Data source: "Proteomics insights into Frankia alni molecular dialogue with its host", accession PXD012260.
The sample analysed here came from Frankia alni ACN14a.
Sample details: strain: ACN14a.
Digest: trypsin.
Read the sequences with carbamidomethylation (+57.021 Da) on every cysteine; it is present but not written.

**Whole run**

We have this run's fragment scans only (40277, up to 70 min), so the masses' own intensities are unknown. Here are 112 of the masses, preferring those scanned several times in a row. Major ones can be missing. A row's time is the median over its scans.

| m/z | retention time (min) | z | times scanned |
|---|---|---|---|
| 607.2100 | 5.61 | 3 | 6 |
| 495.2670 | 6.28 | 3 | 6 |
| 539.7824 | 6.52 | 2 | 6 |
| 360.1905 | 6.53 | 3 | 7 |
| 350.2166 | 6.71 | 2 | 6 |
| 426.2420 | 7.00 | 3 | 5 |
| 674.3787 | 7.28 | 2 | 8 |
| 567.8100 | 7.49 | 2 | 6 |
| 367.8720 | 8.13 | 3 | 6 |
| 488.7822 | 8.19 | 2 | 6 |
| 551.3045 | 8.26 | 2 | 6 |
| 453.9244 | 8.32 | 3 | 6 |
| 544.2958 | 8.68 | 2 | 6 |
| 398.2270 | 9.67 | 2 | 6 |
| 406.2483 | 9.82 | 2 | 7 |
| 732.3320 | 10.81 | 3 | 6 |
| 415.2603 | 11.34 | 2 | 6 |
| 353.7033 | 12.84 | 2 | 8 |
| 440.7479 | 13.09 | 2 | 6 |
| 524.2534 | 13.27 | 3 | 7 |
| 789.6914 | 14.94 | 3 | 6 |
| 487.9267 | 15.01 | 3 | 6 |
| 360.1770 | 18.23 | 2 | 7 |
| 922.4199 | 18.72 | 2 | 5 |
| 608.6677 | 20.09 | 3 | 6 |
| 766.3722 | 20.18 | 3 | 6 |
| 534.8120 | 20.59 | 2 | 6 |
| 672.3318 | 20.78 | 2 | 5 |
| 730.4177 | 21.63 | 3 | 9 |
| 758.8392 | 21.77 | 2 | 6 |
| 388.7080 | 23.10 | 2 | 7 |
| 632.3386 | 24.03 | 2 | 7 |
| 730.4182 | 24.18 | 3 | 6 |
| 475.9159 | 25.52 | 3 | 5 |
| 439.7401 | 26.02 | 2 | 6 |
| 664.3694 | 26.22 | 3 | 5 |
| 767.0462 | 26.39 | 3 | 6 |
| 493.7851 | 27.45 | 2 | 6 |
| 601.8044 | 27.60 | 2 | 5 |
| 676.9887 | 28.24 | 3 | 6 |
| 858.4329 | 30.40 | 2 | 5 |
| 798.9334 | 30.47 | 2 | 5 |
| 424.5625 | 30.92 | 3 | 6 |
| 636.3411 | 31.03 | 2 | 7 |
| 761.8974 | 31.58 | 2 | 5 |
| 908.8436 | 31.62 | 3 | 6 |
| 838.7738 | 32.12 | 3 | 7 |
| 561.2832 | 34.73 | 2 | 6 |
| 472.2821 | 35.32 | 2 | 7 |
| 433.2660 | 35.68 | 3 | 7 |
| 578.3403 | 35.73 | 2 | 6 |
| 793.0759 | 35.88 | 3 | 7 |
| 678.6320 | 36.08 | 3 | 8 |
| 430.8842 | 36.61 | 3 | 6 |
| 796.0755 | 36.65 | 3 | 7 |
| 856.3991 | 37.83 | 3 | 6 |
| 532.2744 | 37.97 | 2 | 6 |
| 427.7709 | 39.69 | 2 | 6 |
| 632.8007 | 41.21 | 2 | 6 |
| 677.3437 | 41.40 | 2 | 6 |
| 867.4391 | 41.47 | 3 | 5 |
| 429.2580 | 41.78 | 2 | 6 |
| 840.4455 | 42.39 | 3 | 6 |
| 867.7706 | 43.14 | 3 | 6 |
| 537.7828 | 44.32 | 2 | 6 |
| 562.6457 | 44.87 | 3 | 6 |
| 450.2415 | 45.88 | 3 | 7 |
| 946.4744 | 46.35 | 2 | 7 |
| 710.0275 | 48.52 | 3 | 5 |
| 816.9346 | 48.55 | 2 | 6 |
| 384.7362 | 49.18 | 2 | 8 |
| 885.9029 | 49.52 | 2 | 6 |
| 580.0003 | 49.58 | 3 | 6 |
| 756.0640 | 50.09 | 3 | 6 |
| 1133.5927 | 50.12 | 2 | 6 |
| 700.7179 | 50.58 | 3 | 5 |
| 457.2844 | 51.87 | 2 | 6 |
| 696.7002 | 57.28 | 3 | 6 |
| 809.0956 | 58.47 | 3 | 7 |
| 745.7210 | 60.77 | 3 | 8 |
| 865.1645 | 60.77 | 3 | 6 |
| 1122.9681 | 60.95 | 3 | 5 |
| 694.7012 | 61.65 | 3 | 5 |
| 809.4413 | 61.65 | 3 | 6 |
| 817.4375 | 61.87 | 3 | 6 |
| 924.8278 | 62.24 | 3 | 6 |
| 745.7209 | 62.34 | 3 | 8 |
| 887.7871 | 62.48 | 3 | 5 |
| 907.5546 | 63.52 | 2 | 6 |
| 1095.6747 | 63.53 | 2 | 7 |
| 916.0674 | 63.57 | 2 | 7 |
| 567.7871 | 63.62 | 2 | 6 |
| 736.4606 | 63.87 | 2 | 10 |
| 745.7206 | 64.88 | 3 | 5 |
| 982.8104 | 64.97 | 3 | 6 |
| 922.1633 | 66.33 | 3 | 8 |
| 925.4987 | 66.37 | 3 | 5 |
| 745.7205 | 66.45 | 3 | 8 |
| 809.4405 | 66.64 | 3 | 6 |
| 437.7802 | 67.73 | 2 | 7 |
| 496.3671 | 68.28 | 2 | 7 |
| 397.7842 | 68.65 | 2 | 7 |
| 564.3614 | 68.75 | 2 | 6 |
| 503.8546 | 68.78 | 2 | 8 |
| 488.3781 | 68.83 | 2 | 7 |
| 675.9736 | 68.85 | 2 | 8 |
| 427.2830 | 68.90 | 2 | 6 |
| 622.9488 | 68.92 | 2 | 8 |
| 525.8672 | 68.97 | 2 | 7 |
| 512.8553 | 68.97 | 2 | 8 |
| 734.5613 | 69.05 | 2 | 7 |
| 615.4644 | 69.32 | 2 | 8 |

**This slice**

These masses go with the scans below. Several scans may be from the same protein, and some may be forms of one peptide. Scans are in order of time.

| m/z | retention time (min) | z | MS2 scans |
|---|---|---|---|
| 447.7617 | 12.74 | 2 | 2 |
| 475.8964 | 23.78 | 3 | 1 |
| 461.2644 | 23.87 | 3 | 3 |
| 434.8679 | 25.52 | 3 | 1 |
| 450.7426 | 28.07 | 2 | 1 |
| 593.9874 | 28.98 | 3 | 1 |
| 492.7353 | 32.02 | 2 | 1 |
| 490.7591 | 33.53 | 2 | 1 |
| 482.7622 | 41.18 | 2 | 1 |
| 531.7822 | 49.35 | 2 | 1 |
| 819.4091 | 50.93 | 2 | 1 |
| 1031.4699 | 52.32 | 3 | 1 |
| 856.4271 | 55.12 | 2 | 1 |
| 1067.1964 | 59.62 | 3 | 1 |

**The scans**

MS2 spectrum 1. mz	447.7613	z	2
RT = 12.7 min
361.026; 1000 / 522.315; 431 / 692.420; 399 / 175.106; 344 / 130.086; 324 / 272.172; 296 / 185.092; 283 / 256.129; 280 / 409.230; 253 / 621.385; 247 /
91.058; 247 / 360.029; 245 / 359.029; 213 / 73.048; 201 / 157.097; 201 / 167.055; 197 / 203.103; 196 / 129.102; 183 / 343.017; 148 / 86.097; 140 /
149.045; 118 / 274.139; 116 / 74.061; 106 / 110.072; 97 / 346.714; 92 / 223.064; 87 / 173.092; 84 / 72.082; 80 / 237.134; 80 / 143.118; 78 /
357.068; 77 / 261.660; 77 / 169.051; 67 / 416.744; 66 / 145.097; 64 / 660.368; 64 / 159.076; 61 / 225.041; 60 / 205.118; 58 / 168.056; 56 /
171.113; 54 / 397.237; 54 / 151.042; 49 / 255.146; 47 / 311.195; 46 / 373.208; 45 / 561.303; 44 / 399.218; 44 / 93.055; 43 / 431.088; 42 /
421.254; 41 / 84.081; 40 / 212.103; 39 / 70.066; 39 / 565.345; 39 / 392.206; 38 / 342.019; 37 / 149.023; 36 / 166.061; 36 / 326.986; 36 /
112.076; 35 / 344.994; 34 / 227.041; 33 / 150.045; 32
Marked peaks:
* 272.172 = y2 +PR
* 409.230 = y3 +H
* 522.315 = y4 +L
* 261.660 = y4++
* 621.385 = y5 +V
* 311.195 = y5++
* 692.420 = y6 +A
* 346.714 = y6++
* 397.237 = y7++ +T
* 203.103 = b2 +TT
* 274.139 = b3 +A
* 373.208 = b4 +V
* 255.146 = y2-NH3
* 392.206 = y3-NH3
* 185.092 = b2-H2O
* 256.129 = b3-H2O
* 74.061 = a1
* 175.106 = a2
* 143.118 = int AV-CO
* 145.097 = int TA-CO
* 171.113 = int AV
* 173.092 = int TA
* 421.254 = int AVLH
* 70.066 = P immonium
* 72.082 = V immonium
* 86.097 = L/I immonium
* 110.072 = H immonium
Suggested sequence: TTAVLHPR - very high, 99%
From: Oxidoreductase (FRAAL3017, Q0RLE3)

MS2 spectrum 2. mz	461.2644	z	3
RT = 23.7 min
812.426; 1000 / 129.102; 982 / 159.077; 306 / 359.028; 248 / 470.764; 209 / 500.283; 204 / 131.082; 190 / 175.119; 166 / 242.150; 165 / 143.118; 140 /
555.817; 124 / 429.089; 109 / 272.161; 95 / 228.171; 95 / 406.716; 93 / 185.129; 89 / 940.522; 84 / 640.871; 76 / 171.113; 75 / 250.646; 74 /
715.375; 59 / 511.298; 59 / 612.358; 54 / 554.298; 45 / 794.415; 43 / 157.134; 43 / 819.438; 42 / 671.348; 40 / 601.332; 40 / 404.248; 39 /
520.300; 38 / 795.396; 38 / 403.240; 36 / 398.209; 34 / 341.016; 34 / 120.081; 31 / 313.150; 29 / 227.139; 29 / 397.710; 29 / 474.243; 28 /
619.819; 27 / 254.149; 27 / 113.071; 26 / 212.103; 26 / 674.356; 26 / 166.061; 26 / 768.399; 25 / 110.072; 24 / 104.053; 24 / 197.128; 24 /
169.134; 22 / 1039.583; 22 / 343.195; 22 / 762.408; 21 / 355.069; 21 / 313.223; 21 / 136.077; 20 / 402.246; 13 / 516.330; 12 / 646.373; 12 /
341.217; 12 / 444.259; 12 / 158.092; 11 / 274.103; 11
Marked peaks:
* 175.119 = y1 +R
* 500.283 = y4 +PVE
* 250.646 = y4++
* 601.332 = y5 +T
* 715.375 = y6 +N
* 812.426 = y7 +P
* 406.716 = y7++
* 940.522 = y8 +K
* 470.764 = y8++
* 1039.583 = y9 +V
* 520.300 = y9++
* 555.817 = y10++ +A
* 612.358 = y11++ +L
* 640.871 = y12++ +G
* 159.077 = b2 +TG
* 272.161 = b3 +L
* 343.195 = b4 +A
* 158.092 = y1-NH3
* 794.415 = y7-H2O
* 795.396 = y7-NH3
* 397.710 = y7-H2O++
* 511.298 = y9-H2O++
* 254.149 = b3-H2O
* 131.082 = a2
* 143.118 = int GL-CO
* 157.134 = int LA-CO
* 169.134 = int PV-CO
* 171.113 = int GL
* 185.129 = int LA
* 197.128 = int PV
* 212.103 = int PN
* 228.171 = int VK
* 242.150 = int GLA
* 313.150 = int PNT
* 341.217 = int GLAV
Suggested sequence: TGLAVKPNTPVER - very high, 99%
From: Ribulose-phosphate 3-epimerase (rpe, Q0RF91)

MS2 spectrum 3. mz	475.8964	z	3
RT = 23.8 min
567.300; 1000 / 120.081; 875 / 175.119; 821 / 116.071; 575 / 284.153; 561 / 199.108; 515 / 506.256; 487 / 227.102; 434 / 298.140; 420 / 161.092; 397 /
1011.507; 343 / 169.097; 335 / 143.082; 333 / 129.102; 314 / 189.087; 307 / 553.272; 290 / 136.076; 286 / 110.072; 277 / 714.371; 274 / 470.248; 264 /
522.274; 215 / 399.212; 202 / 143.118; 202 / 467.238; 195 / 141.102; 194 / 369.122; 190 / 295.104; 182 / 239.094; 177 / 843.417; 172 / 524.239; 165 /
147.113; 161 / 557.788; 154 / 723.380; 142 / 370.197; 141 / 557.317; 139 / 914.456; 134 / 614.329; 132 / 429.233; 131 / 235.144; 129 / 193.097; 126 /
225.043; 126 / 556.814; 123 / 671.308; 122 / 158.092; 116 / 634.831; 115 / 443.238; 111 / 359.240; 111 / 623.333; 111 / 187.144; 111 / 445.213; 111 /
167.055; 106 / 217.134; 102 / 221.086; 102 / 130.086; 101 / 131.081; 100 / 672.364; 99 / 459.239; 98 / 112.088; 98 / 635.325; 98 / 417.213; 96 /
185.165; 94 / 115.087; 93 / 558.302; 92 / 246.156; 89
Marked peaks:
* 175.119 = y1 +R
* 399.212 = y3 +SH
* 470.248 = y4 +A
* 567.300 = y5 +P
* 284.153 = y5++
* 714.371 = y6 +F
* 843.417 = y7 +E
* 914.456 = y8 +A
* 1011.507 = y9 +P
* 506.256 = y9++
* 189.087 = b2 +ST
* 158.092 = y1-NH3
* 161.092 = a2
* 141.102 = int PA-CO
* 169.097 = int PA
* 199.108 = int TP
* 227.102 = int PE
* 298.140 = int EPA
* 445.213 = int PAEF
* 524.239 = int PEPAE
* 671.308 = int PEPAEF
* 110.072 = H immonium
* 112.088 = R-NH3 immonium
* 120.081 = F immonium
Suggested sequence: STPEPAEFPASHR - very high, 99%
From: Oxidoreductase (FRAAL3017, Q0RLE3)

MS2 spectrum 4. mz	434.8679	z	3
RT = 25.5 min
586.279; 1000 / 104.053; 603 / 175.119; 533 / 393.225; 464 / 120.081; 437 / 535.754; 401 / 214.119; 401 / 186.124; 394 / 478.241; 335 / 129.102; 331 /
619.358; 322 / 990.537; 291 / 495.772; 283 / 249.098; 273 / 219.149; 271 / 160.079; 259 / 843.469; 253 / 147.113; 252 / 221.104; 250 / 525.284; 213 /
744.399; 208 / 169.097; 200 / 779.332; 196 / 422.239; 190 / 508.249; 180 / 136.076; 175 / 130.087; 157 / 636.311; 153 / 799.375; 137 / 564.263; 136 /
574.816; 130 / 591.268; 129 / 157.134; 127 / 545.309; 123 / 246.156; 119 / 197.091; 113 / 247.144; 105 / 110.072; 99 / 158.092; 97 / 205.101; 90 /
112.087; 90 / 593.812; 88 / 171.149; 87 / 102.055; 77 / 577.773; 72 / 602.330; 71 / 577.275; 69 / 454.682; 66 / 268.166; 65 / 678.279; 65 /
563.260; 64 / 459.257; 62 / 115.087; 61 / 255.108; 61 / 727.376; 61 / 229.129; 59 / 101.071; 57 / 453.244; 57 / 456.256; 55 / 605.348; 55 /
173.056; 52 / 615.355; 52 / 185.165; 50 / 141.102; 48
Marked peaks:
* 175.119 = y1 +R
* 246.156 = y2 +A
* 393.225 = y3 +F
* 508.249 = y4 +D
* 636.311 = y6 +GA
* 799.375 = y7 +Y
* 478.241 = y8++ +R
* 535.754 = y9++ +D
* 586.279 = y10++ +T
* 158.092 = y1-NH3
* 229.129 = y2-NH3
* 577.275 = y10-H2O++
* 205.101 = a2
* 104.053 = M immonium
* 112.087 = R-NH3 immonium
* 120.081 = F immonium
* 136.076 = Y immonium
* 577.773 = y10-H2O++ iso1
Suggested sequence: MTDRYGADFAR - very high, 99%
From: Oxidoreductase (FRAAL3017, Q0RLE3)
Probably mixed in: VNVFVERPSQK/3 at m/z 434.91, with y1 147.113, b2 214.119, y4 459.257, y5 615.355, y6 744.399, y7 843.469, y8 990.537

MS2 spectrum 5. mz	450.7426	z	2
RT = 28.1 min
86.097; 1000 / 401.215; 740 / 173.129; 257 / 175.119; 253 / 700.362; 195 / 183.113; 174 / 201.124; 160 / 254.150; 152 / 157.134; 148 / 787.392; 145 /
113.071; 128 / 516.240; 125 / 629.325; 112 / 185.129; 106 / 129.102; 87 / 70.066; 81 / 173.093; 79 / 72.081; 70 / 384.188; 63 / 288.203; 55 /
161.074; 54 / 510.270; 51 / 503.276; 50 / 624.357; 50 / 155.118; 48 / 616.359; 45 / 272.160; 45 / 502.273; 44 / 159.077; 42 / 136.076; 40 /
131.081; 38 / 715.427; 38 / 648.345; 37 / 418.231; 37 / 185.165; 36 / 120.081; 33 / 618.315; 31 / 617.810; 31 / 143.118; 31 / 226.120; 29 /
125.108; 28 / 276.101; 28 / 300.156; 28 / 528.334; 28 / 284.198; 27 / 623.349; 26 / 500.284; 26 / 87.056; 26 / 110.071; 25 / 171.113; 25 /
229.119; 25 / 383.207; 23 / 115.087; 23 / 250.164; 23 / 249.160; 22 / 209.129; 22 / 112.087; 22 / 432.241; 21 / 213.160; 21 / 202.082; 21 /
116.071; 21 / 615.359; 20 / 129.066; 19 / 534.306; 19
Marked peaks:
* 175.119 = y1 +R
* 401.215 = y3 +PE
* 516.240 = y4 +D
* 629.325 = y5 +L
* 700.362 = y6 +A
* 787.392 = y7 +S
* 201.124 = b2 +LS
* 272.160 = b3 +A
* 383.207 = y3-H2O
* 384.188 = y3-NH3
* 183.113 = b2-H2O
* 254.150 = b3-H2O
* 173.129 = a2
* 131.081 = int SA-CO
* 157.134 = int AL-CO
* 159.077 = int SA
* 185.129 = int AL
* 229.119 = int LD
* 300.156 = int ALD
* 70.066 = P immonium
* 86.097 = L/I immonium
* 112.087 = R-NH3 immonium
Suggested sequence: LSALDPER - very high, 99%
From: Oxidoreductase (FRAAL3017, Q0RLE3)

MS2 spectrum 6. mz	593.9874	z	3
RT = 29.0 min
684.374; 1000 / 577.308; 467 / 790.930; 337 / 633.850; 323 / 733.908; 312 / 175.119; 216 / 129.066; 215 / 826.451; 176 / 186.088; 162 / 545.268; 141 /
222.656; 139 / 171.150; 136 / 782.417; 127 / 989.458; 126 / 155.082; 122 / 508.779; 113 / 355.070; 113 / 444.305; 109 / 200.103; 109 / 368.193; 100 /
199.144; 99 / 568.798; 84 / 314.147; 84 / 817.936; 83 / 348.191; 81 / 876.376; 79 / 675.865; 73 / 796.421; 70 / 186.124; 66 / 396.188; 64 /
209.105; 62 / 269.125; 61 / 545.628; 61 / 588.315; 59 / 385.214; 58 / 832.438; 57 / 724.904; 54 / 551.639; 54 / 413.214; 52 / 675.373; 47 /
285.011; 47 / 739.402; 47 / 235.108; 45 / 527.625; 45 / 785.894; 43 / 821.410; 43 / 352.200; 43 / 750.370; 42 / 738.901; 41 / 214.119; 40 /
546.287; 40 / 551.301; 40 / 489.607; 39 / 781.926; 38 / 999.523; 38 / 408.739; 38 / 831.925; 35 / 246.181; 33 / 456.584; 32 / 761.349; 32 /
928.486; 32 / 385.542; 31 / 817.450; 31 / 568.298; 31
Marked peaks:
* 175.119 = y1 +R
* 444.305 = y3 +LR
* 222.656 = y3++
* 408.739 = y7++
* 508.779 = y9++ +AE
* 577.308 = y10++ +H
* 633.850 = y11++ +I
* 684.374 = y12++ +T
* 733.908 = y13++ +V
* 790.930 = y14++ +N
* 527.625 = y14+++
* 826.451 = y15++ +A
* 551.301 = y15+++
* 129.066 = b2 +GA
* 200.103 = b3 +A
* 314.147 = b4 +N
* 413.214 = b5 +V
* 928.486 = y8-NH3
* 999.523 = y9-NH3
* 568.298 = y10-H2O++
* 568.798 = y10-NH3++
* 675.373 = y12-H2O++
* 675.865 = y12-NH3++
* 724.904 = y13-H2O++
* 781.926 = y14-H2O++
* 782.417 = y14-NH3++
* 817.450 = y15-H2O++
* 817.936 = y15-NH3++
* 396.188 = b5-NH3
* 588.315 = prec-NH3+++
* 186.088 = int AN
* 186.124 = int NV-CO
* 209.105 = int HA
* 214.119 = int NV
* 352.200 = int TIH
* 551.639 = y15+++ iso1
Suggested sequence: GAANVTIHAEAVSDLRR - very high, 99%
From: Ribulose-phosphate 3-epimerase (rpe, Q0RF91)
Probably mixed in: VVLDTDPDSAR/2 at m/z 594.30, with b2 199.144, y5 545.268, y7 761.349, y8 876.376, y9 989.458

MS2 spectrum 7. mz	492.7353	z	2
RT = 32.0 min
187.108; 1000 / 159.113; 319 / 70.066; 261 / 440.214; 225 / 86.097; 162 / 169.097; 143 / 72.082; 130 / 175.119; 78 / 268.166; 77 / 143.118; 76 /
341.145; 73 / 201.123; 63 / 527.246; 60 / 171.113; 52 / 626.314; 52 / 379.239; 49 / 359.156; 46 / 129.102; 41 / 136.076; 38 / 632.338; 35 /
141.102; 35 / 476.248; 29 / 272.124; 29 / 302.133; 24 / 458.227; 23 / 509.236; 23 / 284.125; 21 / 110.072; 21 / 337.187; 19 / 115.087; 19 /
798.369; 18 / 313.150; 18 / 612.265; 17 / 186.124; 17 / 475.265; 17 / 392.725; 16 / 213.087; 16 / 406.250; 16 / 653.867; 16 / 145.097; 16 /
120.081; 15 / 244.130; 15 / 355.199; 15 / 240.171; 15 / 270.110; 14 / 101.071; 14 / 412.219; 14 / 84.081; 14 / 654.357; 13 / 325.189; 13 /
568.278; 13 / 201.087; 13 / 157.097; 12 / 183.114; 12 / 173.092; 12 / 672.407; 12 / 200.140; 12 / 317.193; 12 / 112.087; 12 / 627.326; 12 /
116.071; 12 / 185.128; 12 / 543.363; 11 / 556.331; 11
Marked peaks:
* 302.133 = y3 +DPA
* 458.227 = y5 +VG
* 187.108 = b2 +SV
* 244.130 = b3 +G
* 359.156 = b4 +D
* 527.246 = b6 +PA
* 626.314 = b7 +V
* 798.369 = b9 +GD
* 284.125 = y3-H2O
* 440.214 = y5-H2O
* 169.097 = b2-H2O
* 341.145 = b4-H2O
* 509.236 = b6-H2O
* 159.113 = a2
* 129.102 = int VG-CO
* 143.118 = int AV-CO
* 157.097 = int VG
* 171.113 = int AV
* 213.087 = int DP
* 268.166 = int PAV
* 270.110 = int GDP
* 272.124 = int VGD
* 325.189 = int PAVG
* 70.066 = P immonium
* 72.082 = V immonium
Suggested sequence: SVGDPAVGDPA - very high, 99%
From: Ribulose-phosphate 3-epimerase (rpe, Q0RF91)

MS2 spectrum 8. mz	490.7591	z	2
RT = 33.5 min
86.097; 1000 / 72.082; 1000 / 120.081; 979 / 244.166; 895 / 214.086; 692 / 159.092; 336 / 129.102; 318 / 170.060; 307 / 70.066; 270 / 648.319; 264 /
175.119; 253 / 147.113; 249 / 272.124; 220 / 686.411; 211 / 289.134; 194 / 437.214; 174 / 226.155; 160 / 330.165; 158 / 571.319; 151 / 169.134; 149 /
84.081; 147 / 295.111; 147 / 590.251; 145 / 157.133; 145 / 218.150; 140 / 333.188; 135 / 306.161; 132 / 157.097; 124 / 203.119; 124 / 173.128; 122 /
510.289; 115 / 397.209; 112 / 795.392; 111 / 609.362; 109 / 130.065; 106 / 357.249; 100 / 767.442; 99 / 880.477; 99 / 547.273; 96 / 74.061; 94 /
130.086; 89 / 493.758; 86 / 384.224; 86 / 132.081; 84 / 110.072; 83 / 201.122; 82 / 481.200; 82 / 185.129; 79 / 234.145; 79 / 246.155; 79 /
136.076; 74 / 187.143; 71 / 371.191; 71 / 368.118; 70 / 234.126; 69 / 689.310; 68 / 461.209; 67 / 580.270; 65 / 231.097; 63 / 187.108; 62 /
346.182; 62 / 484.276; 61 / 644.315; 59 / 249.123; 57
Marked peaks:
* 147.113 = y1 +K
* 244.166 = y2 +P
* 357.249 = y3 +L
* 686.411 = y6 +TEV
* 295.111 = b2 +FM[+15.9949]
* 129.102 = y1-H2O
* 130.086 = y1-NH3
* 226.155 = y2-H2O
* 231.097 = int TE
* 330.165 = int TEV
* 70.066 = P immonium
* 72.082 = V immonium
* 74.061 = T immonium
* 84.081 = K-NH3 immonium
* 86.097 = L/I immonium
* 120.081 = F immonium
Suggested sequence: FM[+15.9949]TEVLPK - very high, 99%
From: Ribulose-phosphate 3-epimerase (rpe, Q0RF91)
Probably mixed in: VGDVVLYSK/2 at m/z 490.28, with b2 157.097, y2 234.145, b3 272.124, b4 371.191, y3 397.209, y4 510.289, y5 609.362, y8 880.477

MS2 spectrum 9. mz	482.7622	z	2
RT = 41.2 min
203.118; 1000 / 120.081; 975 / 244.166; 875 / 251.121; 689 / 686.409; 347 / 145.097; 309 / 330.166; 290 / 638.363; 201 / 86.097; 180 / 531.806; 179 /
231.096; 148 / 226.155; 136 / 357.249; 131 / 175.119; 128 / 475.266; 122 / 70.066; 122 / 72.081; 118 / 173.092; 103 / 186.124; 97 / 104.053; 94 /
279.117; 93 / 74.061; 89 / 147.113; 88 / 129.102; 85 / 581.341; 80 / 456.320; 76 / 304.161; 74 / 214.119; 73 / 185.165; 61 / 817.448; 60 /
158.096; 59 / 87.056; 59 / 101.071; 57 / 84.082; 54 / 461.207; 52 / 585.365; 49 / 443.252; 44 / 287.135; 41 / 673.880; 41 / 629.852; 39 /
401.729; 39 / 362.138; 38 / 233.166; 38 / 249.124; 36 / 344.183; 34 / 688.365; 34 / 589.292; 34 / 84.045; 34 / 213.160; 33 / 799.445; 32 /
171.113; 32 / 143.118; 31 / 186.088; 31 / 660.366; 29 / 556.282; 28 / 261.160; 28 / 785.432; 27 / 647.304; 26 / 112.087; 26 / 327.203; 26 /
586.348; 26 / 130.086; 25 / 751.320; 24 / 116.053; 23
Relative to scan 8, the neutral mass is about 15.99 Da lighter. Recurring here: that scan's y1, y2, y3 and y6. Shifted by that mass: that scan's b2 to 279.117.
Marked peaks:
* 147.113 = y1 +K
* 244.166 = y2 +P
* 357.249 = y3 +L
* 456.320 = y4 +V
* 585.365 = y5 +E
* 686.409 = y6 +T
* 817.448 = y7 +M
* 279.117 = b2 +FM
* 129.102 = y1-H2O
* 130.086 = y1-NH3
* 226.155 = y2-H2O
* 799.445 = y7-H2O
* 251.121 = a2
* 185.165 = int VL-CO
* 213.160 = int VL
* 231.096 = int TE
* 330.166 = int TEV
* 362.138 = int MTE
* 443.252 = int TEVL
* 461.207 = int MTEV
* 70.066 = P immonium
* 72.081 = V immonium
* 74.061 = T immonium
* 84.045 = E-H2O immonium
* 84.082 = K-NH3 immonium
* 86.097 = L/I immonium
* 104.053 = M immonium
* 120.081 = F immonium
Suggested sequence: FMTEVLPK - very high, 99%
From: Ribulose-phosphate 3-epimerase (rpe, Q0RF91)

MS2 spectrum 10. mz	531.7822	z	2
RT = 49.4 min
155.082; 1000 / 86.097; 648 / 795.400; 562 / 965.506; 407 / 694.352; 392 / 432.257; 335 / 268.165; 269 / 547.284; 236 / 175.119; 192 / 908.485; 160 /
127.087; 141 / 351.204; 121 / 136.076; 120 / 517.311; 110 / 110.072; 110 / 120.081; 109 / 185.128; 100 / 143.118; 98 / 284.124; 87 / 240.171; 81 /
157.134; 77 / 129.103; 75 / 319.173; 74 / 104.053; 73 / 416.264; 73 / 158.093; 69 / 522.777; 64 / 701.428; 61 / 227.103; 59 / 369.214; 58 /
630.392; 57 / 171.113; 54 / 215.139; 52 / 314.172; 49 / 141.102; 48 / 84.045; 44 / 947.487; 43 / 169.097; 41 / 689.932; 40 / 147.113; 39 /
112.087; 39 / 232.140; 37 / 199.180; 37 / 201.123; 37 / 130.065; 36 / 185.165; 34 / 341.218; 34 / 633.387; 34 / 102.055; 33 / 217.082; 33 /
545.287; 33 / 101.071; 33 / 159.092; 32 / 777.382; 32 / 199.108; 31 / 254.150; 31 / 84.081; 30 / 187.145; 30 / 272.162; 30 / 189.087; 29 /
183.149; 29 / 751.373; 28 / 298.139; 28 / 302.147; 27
Marked peaks:
* 175.119 = y1 +R
* 232.140 = y2 +G
* 319.173 = y3 +S
* 432.257 = y4 +L
* 547.284 = y5 +D
* 694.352 = y6 +F
* 795.400 = y7 +T
* 908.485 = y8 +L
* 965.506 = y9 +G
* 155.082 = b2 +PG
* 268.165 = b3 +L
* 369.214 = b4 +T
* 158.093 = y1-NH3
* 302.147 = y3-NH3
* 947.487 = y9-H2O
* 351.204 = b4-H2O
* 127.087 = a2
* 240.171 = a3
* 341.218 = a4
* 522.777 = prec-H2O++
* 143.118 = int GL-CO
* 171.113 = int GL
* 187.145 = int LT-CO
* 201.123 = int LS
* 215.139 = int LT
* 254.150 = int GLT-H2O
* 272.162 = int GLT
* 86.097 = L/I immonium
* 112.087 = R-NH3 immonium
* 120.081 = F immonium
Suggested sequence: PGLTFDLSGR - very high, 99%
From: Short chain dehydrogenase (FRAAL3084, Q0RL77)
Probably mixed in: LAEAPADPEALTGLAR/3 at m/z 532.29, with b2 185.128, b3 314.172, y4 416.264, y5 517.311, y6 630.392, y7 701.428

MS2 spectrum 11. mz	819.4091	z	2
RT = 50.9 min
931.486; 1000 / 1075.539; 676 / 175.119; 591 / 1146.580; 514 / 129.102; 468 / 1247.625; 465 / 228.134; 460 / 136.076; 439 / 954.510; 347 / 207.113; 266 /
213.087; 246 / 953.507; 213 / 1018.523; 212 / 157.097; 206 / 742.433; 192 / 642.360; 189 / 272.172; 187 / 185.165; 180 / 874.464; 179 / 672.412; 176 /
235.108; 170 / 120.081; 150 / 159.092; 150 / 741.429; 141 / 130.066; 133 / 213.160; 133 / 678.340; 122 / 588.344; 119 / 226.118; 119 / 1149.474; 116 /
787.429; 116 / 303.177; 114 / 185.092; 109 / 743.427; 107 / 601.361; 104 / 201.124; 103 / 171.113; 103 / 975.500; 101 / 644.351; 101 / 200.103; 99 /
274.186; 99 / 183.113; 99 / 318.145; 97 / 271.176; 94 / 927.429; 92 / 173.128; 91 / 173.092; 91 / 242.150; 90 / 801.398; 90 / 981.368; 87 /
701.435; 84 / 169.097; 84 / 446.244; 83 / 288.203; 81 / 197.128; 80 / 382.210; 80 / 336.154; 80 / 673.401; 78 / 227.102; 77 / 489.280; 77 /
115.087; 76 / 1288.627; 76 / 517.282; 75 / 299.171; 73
Marked peaks:
* 175.119 = y1 +R
* 678.340 = y6
* 931.486 = y9 +PGV
* 1018.523 = y10 +S
* 1075.539 = y11 +G
* 1146.580 = y12 +A
* 1247.625 = y13 +T
* 157.097 = b2 +GV
* 228.134 = b3 +A
* 129.102 = a2
* 171.113 = int VA
* 173.092 = int TA
* 185.092 = int SP
* 185.165 = int VL-CO
* 207.113 = int AY-CO
* 213.160 = int VL
* 235.108 = int AY
* 318.145 = int AYT-H2O
* 336.154 = int AYT
* 136.076 = Y immonium
Suggested sequence: GVAYTAGSPGVLMGMAR - very high, 98%
From: Leucine-binding protein domain-containing protein (FRAAL3097, Q0RL64)

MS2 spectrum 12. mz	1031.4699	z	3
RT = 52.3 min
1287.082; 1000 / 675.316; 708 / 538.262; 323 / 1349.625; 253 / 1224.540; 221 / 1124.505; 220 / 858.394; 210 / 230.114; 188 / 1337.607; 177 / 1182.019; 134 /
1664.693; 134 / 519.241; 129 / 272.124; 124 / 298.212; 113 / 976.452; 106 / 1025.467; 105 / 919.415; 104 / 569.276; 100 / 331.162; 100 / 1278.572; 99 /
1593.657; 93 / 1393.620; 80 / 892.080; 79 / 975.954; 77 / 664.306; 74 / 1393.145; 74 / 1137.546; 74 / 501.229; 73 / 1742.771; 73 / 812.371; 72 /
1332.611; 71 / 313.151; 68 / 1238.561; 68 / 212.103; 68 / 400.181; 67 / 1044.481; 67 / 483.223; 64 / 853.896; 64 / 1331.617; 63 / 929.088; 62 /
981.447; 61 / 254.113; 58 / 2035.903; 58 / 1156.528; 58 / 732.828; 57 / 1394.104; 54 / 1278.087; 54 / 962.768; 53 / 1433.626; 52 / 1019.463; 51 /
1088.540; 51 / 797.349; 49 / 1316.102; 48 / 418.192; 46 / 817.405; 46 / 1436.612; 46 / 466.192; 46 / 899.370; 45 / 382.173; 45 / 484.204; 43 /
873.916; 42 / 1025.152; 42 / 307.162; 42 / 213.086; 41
Marked peaks:
* 538.262 = y4
* 981.447 = y8
* 1137.546 = y9 +R
* 569.276 = y9++
* 1349.625 = y11 +PD
* 675.316 = y11++
* 732.828 = y12++ +D
* 797.349 = y13++ +E
* 853.896 = y14++ +I
* 919.415 = y15++ +M
* 975.954 = y16++ +L
* 1044.481 = y17++ +H
* 1124.505 = y18++ +C
* 1182.019 = y19++ +D
* 1238.561 = y20++ +L
* 1287.082 = y21++ +P
* 1337.607 = y22++ +T
* 418.192 = b4
* 519.241 = b5 +T
* 1742.771 = b15
* 1331.617 = y11-H2O
* 1278.087 = y21-H2O++
* 1278.572 = y21-NH3++
* 272.124 = b3-H2O
* 400.181 = b4-H2O
* 501.229 = b5-H2O
* 1025.467 = prec-NH3+++
* 212.103 = int TQ-H2O
* 213.086 = int DP
* 230.114 = int TQ
* 313.151 = int TTQ-H2O
* 331.162 = int TTQ
* 976.452 = y16++ iso1
* 1332.611 = y11-H2O iso1
Suggested sequence: STTQTPLDCHLMIEDPDRWAADYAER isolated at M+1 - very high, 99%
From: Ribulose-phosphate 3-epimerase (rpe, Q0RF91)

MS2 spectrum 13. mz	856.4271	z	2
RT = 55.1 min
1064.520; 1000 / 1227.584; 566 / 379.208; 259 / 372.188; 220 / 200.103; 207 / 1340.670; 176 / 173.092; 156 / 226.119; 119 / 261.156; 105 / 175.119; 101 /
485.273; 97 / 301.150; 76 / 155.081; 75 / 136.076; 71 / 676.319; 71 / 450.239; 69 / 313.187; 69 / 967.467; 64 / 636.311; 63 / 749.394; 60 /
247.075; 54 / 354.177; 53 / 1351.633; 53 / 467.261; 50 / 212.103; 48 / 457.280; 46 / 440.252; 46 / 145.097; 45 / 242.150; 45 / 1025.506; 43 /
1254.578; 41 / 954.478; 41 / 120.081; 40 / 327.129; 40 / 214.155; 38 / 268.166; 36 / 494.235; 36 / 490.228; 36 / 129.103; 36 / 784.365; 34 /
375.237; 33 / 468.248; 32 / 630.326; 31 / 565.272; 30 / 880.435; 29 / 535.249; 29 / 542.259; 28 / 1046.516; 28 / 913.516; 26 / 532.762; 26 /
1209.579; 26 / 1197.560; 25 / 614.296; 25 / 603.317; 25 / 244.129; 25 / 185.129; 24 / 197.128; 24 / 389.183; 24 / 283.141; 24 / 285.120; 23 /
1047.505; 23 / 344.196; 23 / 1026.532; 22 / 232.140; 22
Marked peaks:
* 175.119 = y1 +R
* 232.140 = y2 +G
* 379.208 = y3 +F
* 494.235 = y4 +D
* 565.272 = y5 +A
* 636.311 = y6 +A
* 749.394 = y7 +L
* 880.435 = y8 +M
* 967.467 = y9 +S
* 1064.520 = y10 +P
* 532.762 = y10++
* 1227.584 = y11 +Y
* 614.296 = y11++
* 1340.670 = y12 +I
* 173.092 = b2 +AT
* 244.129 = b3 +A
* 372.188 = b4 +Q
* 485.273 = b5 +I
* 1046.516 = y10-H2O
* 1209.579 = y11-H2O
* 155.081 = b2-H2O
* 226.119 = b3-H2O
* 354.177 = b4-H2O
* 467.261 = b5-H2O
* 468.248 = b5-NH3
* 630.326 = b6-H2O
* 145.097 = a2
* 457.280 = a5
* 185.129 = int LA
* 200.103 = int AQ
* 214.155 = int QI-CO
* 242.150 = int QI
* 283.141 = int TAQ-H2O
* 301.150 = int TAQ
* 313.187 = int AQI
* 120.081 = F immonium
* 136.076 = Y immonium
Suggested sequence: ATAQIYPSMLAADFGR - very high, 99%
From: Ribulose-phosphate 3-epimerase (rpe, Q0RF91)
Probably mixed in: MDLPGGDAGLMYDSLR/2 at m/z 855.89, with b2 247.075, y3 375.237, y6 784.365, y8 954.478, y9 1025.506, y11 1197.560, y12 1254.578, y13 1351.633

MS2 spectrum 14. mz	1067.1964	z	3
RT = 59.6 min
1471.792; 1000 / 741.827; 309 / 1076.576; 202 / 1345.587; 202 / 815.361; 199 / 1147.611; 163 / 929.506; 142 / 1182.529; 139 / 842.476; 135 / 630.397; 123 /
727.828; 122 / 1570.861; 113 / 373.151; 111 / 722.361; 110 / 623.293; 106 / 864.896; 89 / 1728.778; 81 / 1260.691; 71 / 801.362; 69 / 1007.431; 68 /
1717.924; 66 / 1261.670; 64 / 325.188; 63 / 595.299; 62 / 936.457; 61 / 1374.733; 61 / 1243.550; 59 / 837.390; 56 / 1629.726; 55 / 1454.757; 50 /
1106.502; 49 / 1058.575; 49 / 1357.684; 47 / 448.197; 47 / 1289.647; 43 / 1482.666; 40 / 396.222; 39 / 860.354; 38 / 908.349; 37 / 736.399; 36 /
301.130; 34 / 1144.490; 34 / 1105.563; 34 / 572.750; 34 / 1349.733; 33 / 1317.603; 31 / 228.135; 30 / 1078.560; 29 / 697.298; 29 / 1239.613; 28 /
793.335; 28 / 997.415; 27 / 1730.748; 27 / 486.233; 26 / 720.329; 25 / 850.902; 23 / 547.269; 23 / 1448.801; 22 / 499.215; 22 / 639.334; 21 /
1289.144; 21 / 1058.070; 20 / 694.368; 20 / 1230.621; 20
Marked peaks:
* 630.397 = y6
* 842.476 = y8 +PD
* 929.506 = y9 +S
* 1076.576 = y10 +F
* 1147.611 = y11 +A
* 1260.691 = y12 +L
* 1374.733 = y13 +N
* 1471.792 = y14 +P
* 736.399 = y14++
* 1570.861 = y15 +V
* 1717.924 = y16 +F
* 1239.613 = y22++
* 1289.144 = y23++ +V
* 1357.684 = y24++ +H
* 373.151 = b3 +ADW
* 486.233 = b4 +L
* 623.293 = b5 +H
* 722.361 = b6 +V
* 837.390 = b7 +D
* 936.457 = b8 +V
* 1182.529 = b10 +MD
* 1345.587 = b11 +Y
* 741.827 = b12++ +H
* 1629.726 = b13 +F
* 815.361 = b13++
* 1728.778 = b14 +V
* 864.896 = b14++
* 1454.757 = y14-NH3
* 595.299 = a5
* 694.368 = a6
* 228.135 = int NL
* 301.130 = int YH
* 325.188 = int PNL
* 396.222 = int PNLA
* 448.197 = int YHF
* 547.269 = int YHFV
* 1289.647 = y23++ iso1
Suggested sequence: ADWLHVDVMDYHFVPNLAFSPDAVTALR - very high, 99%
From: Ribulose-phosphate 3-epimerase (rpe, Q0RF91)

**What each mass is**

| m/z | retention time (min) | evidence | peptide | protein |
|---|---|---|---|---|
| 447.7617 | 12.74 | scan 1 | TTAVLHPR | Oxidoreductase (Q0RLE3) |
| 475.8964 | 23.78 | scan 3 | STPEPAEFPASHR | Oxidoreductase (Q0RLE3) |
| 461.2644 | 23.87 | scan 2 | TGLAVKPNTPVER | rpe |
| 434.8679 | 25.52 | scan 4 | MTDRYGADFAR | Oxidoreductase (Q0RLE3) |
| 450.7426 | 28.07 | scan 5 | LSALDPER | Oxidoreductase (Q0RLE3) |
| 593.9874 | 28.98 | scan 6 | GAANVTIHAEAVSDLRR | rpe |
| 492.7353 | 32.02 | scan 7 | SVGDPAVGDPA | rpe |
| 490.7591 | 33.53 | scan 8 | FM[+15.9949]TEVLPK | rpe |
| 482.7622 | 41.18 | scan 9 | FMTEVLPK | rpe |
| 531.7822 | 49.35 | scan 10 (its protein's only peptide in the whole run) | PGLTFDLSGR | Short chain dehydrogenase (Q0RL77) (rests on one peptide) |
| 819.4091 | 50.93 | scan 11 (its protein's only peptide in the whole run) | GVAYTAGSPGVLMGMAR | Leucine-binding protein domain-containing protein (Q0RL64) (rests on one peptide) |
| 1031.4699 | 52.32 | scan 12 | STTQTPLDCHLMIEDPDRWAADYAER isolated at M+1 | rpe |
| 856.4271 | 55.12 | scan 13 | ATAQIYPSMLAADFGR | rpe |
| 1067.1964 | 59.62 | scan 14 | ADWLHVDVMDYHFVPNLAFSPDAVTALR | rpe |

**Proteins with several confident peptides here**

- Scans 1, 3, 4 and 5: 4 peptides of Oxidoreductase (FRAAL3017, Q0RLE3). These scans cover residues 2-14 and 102-128 of its 134 residues.
- Scans 2, 6, 7, 8, 9, 12, 13 and 14: 7 peptides of Ribulose-phosphate 3-epimerase (rpe, Q0RF91). These scans cover residues 2-17, 29-99, 111-123, 148-155 and 235-245 of its 245 residues.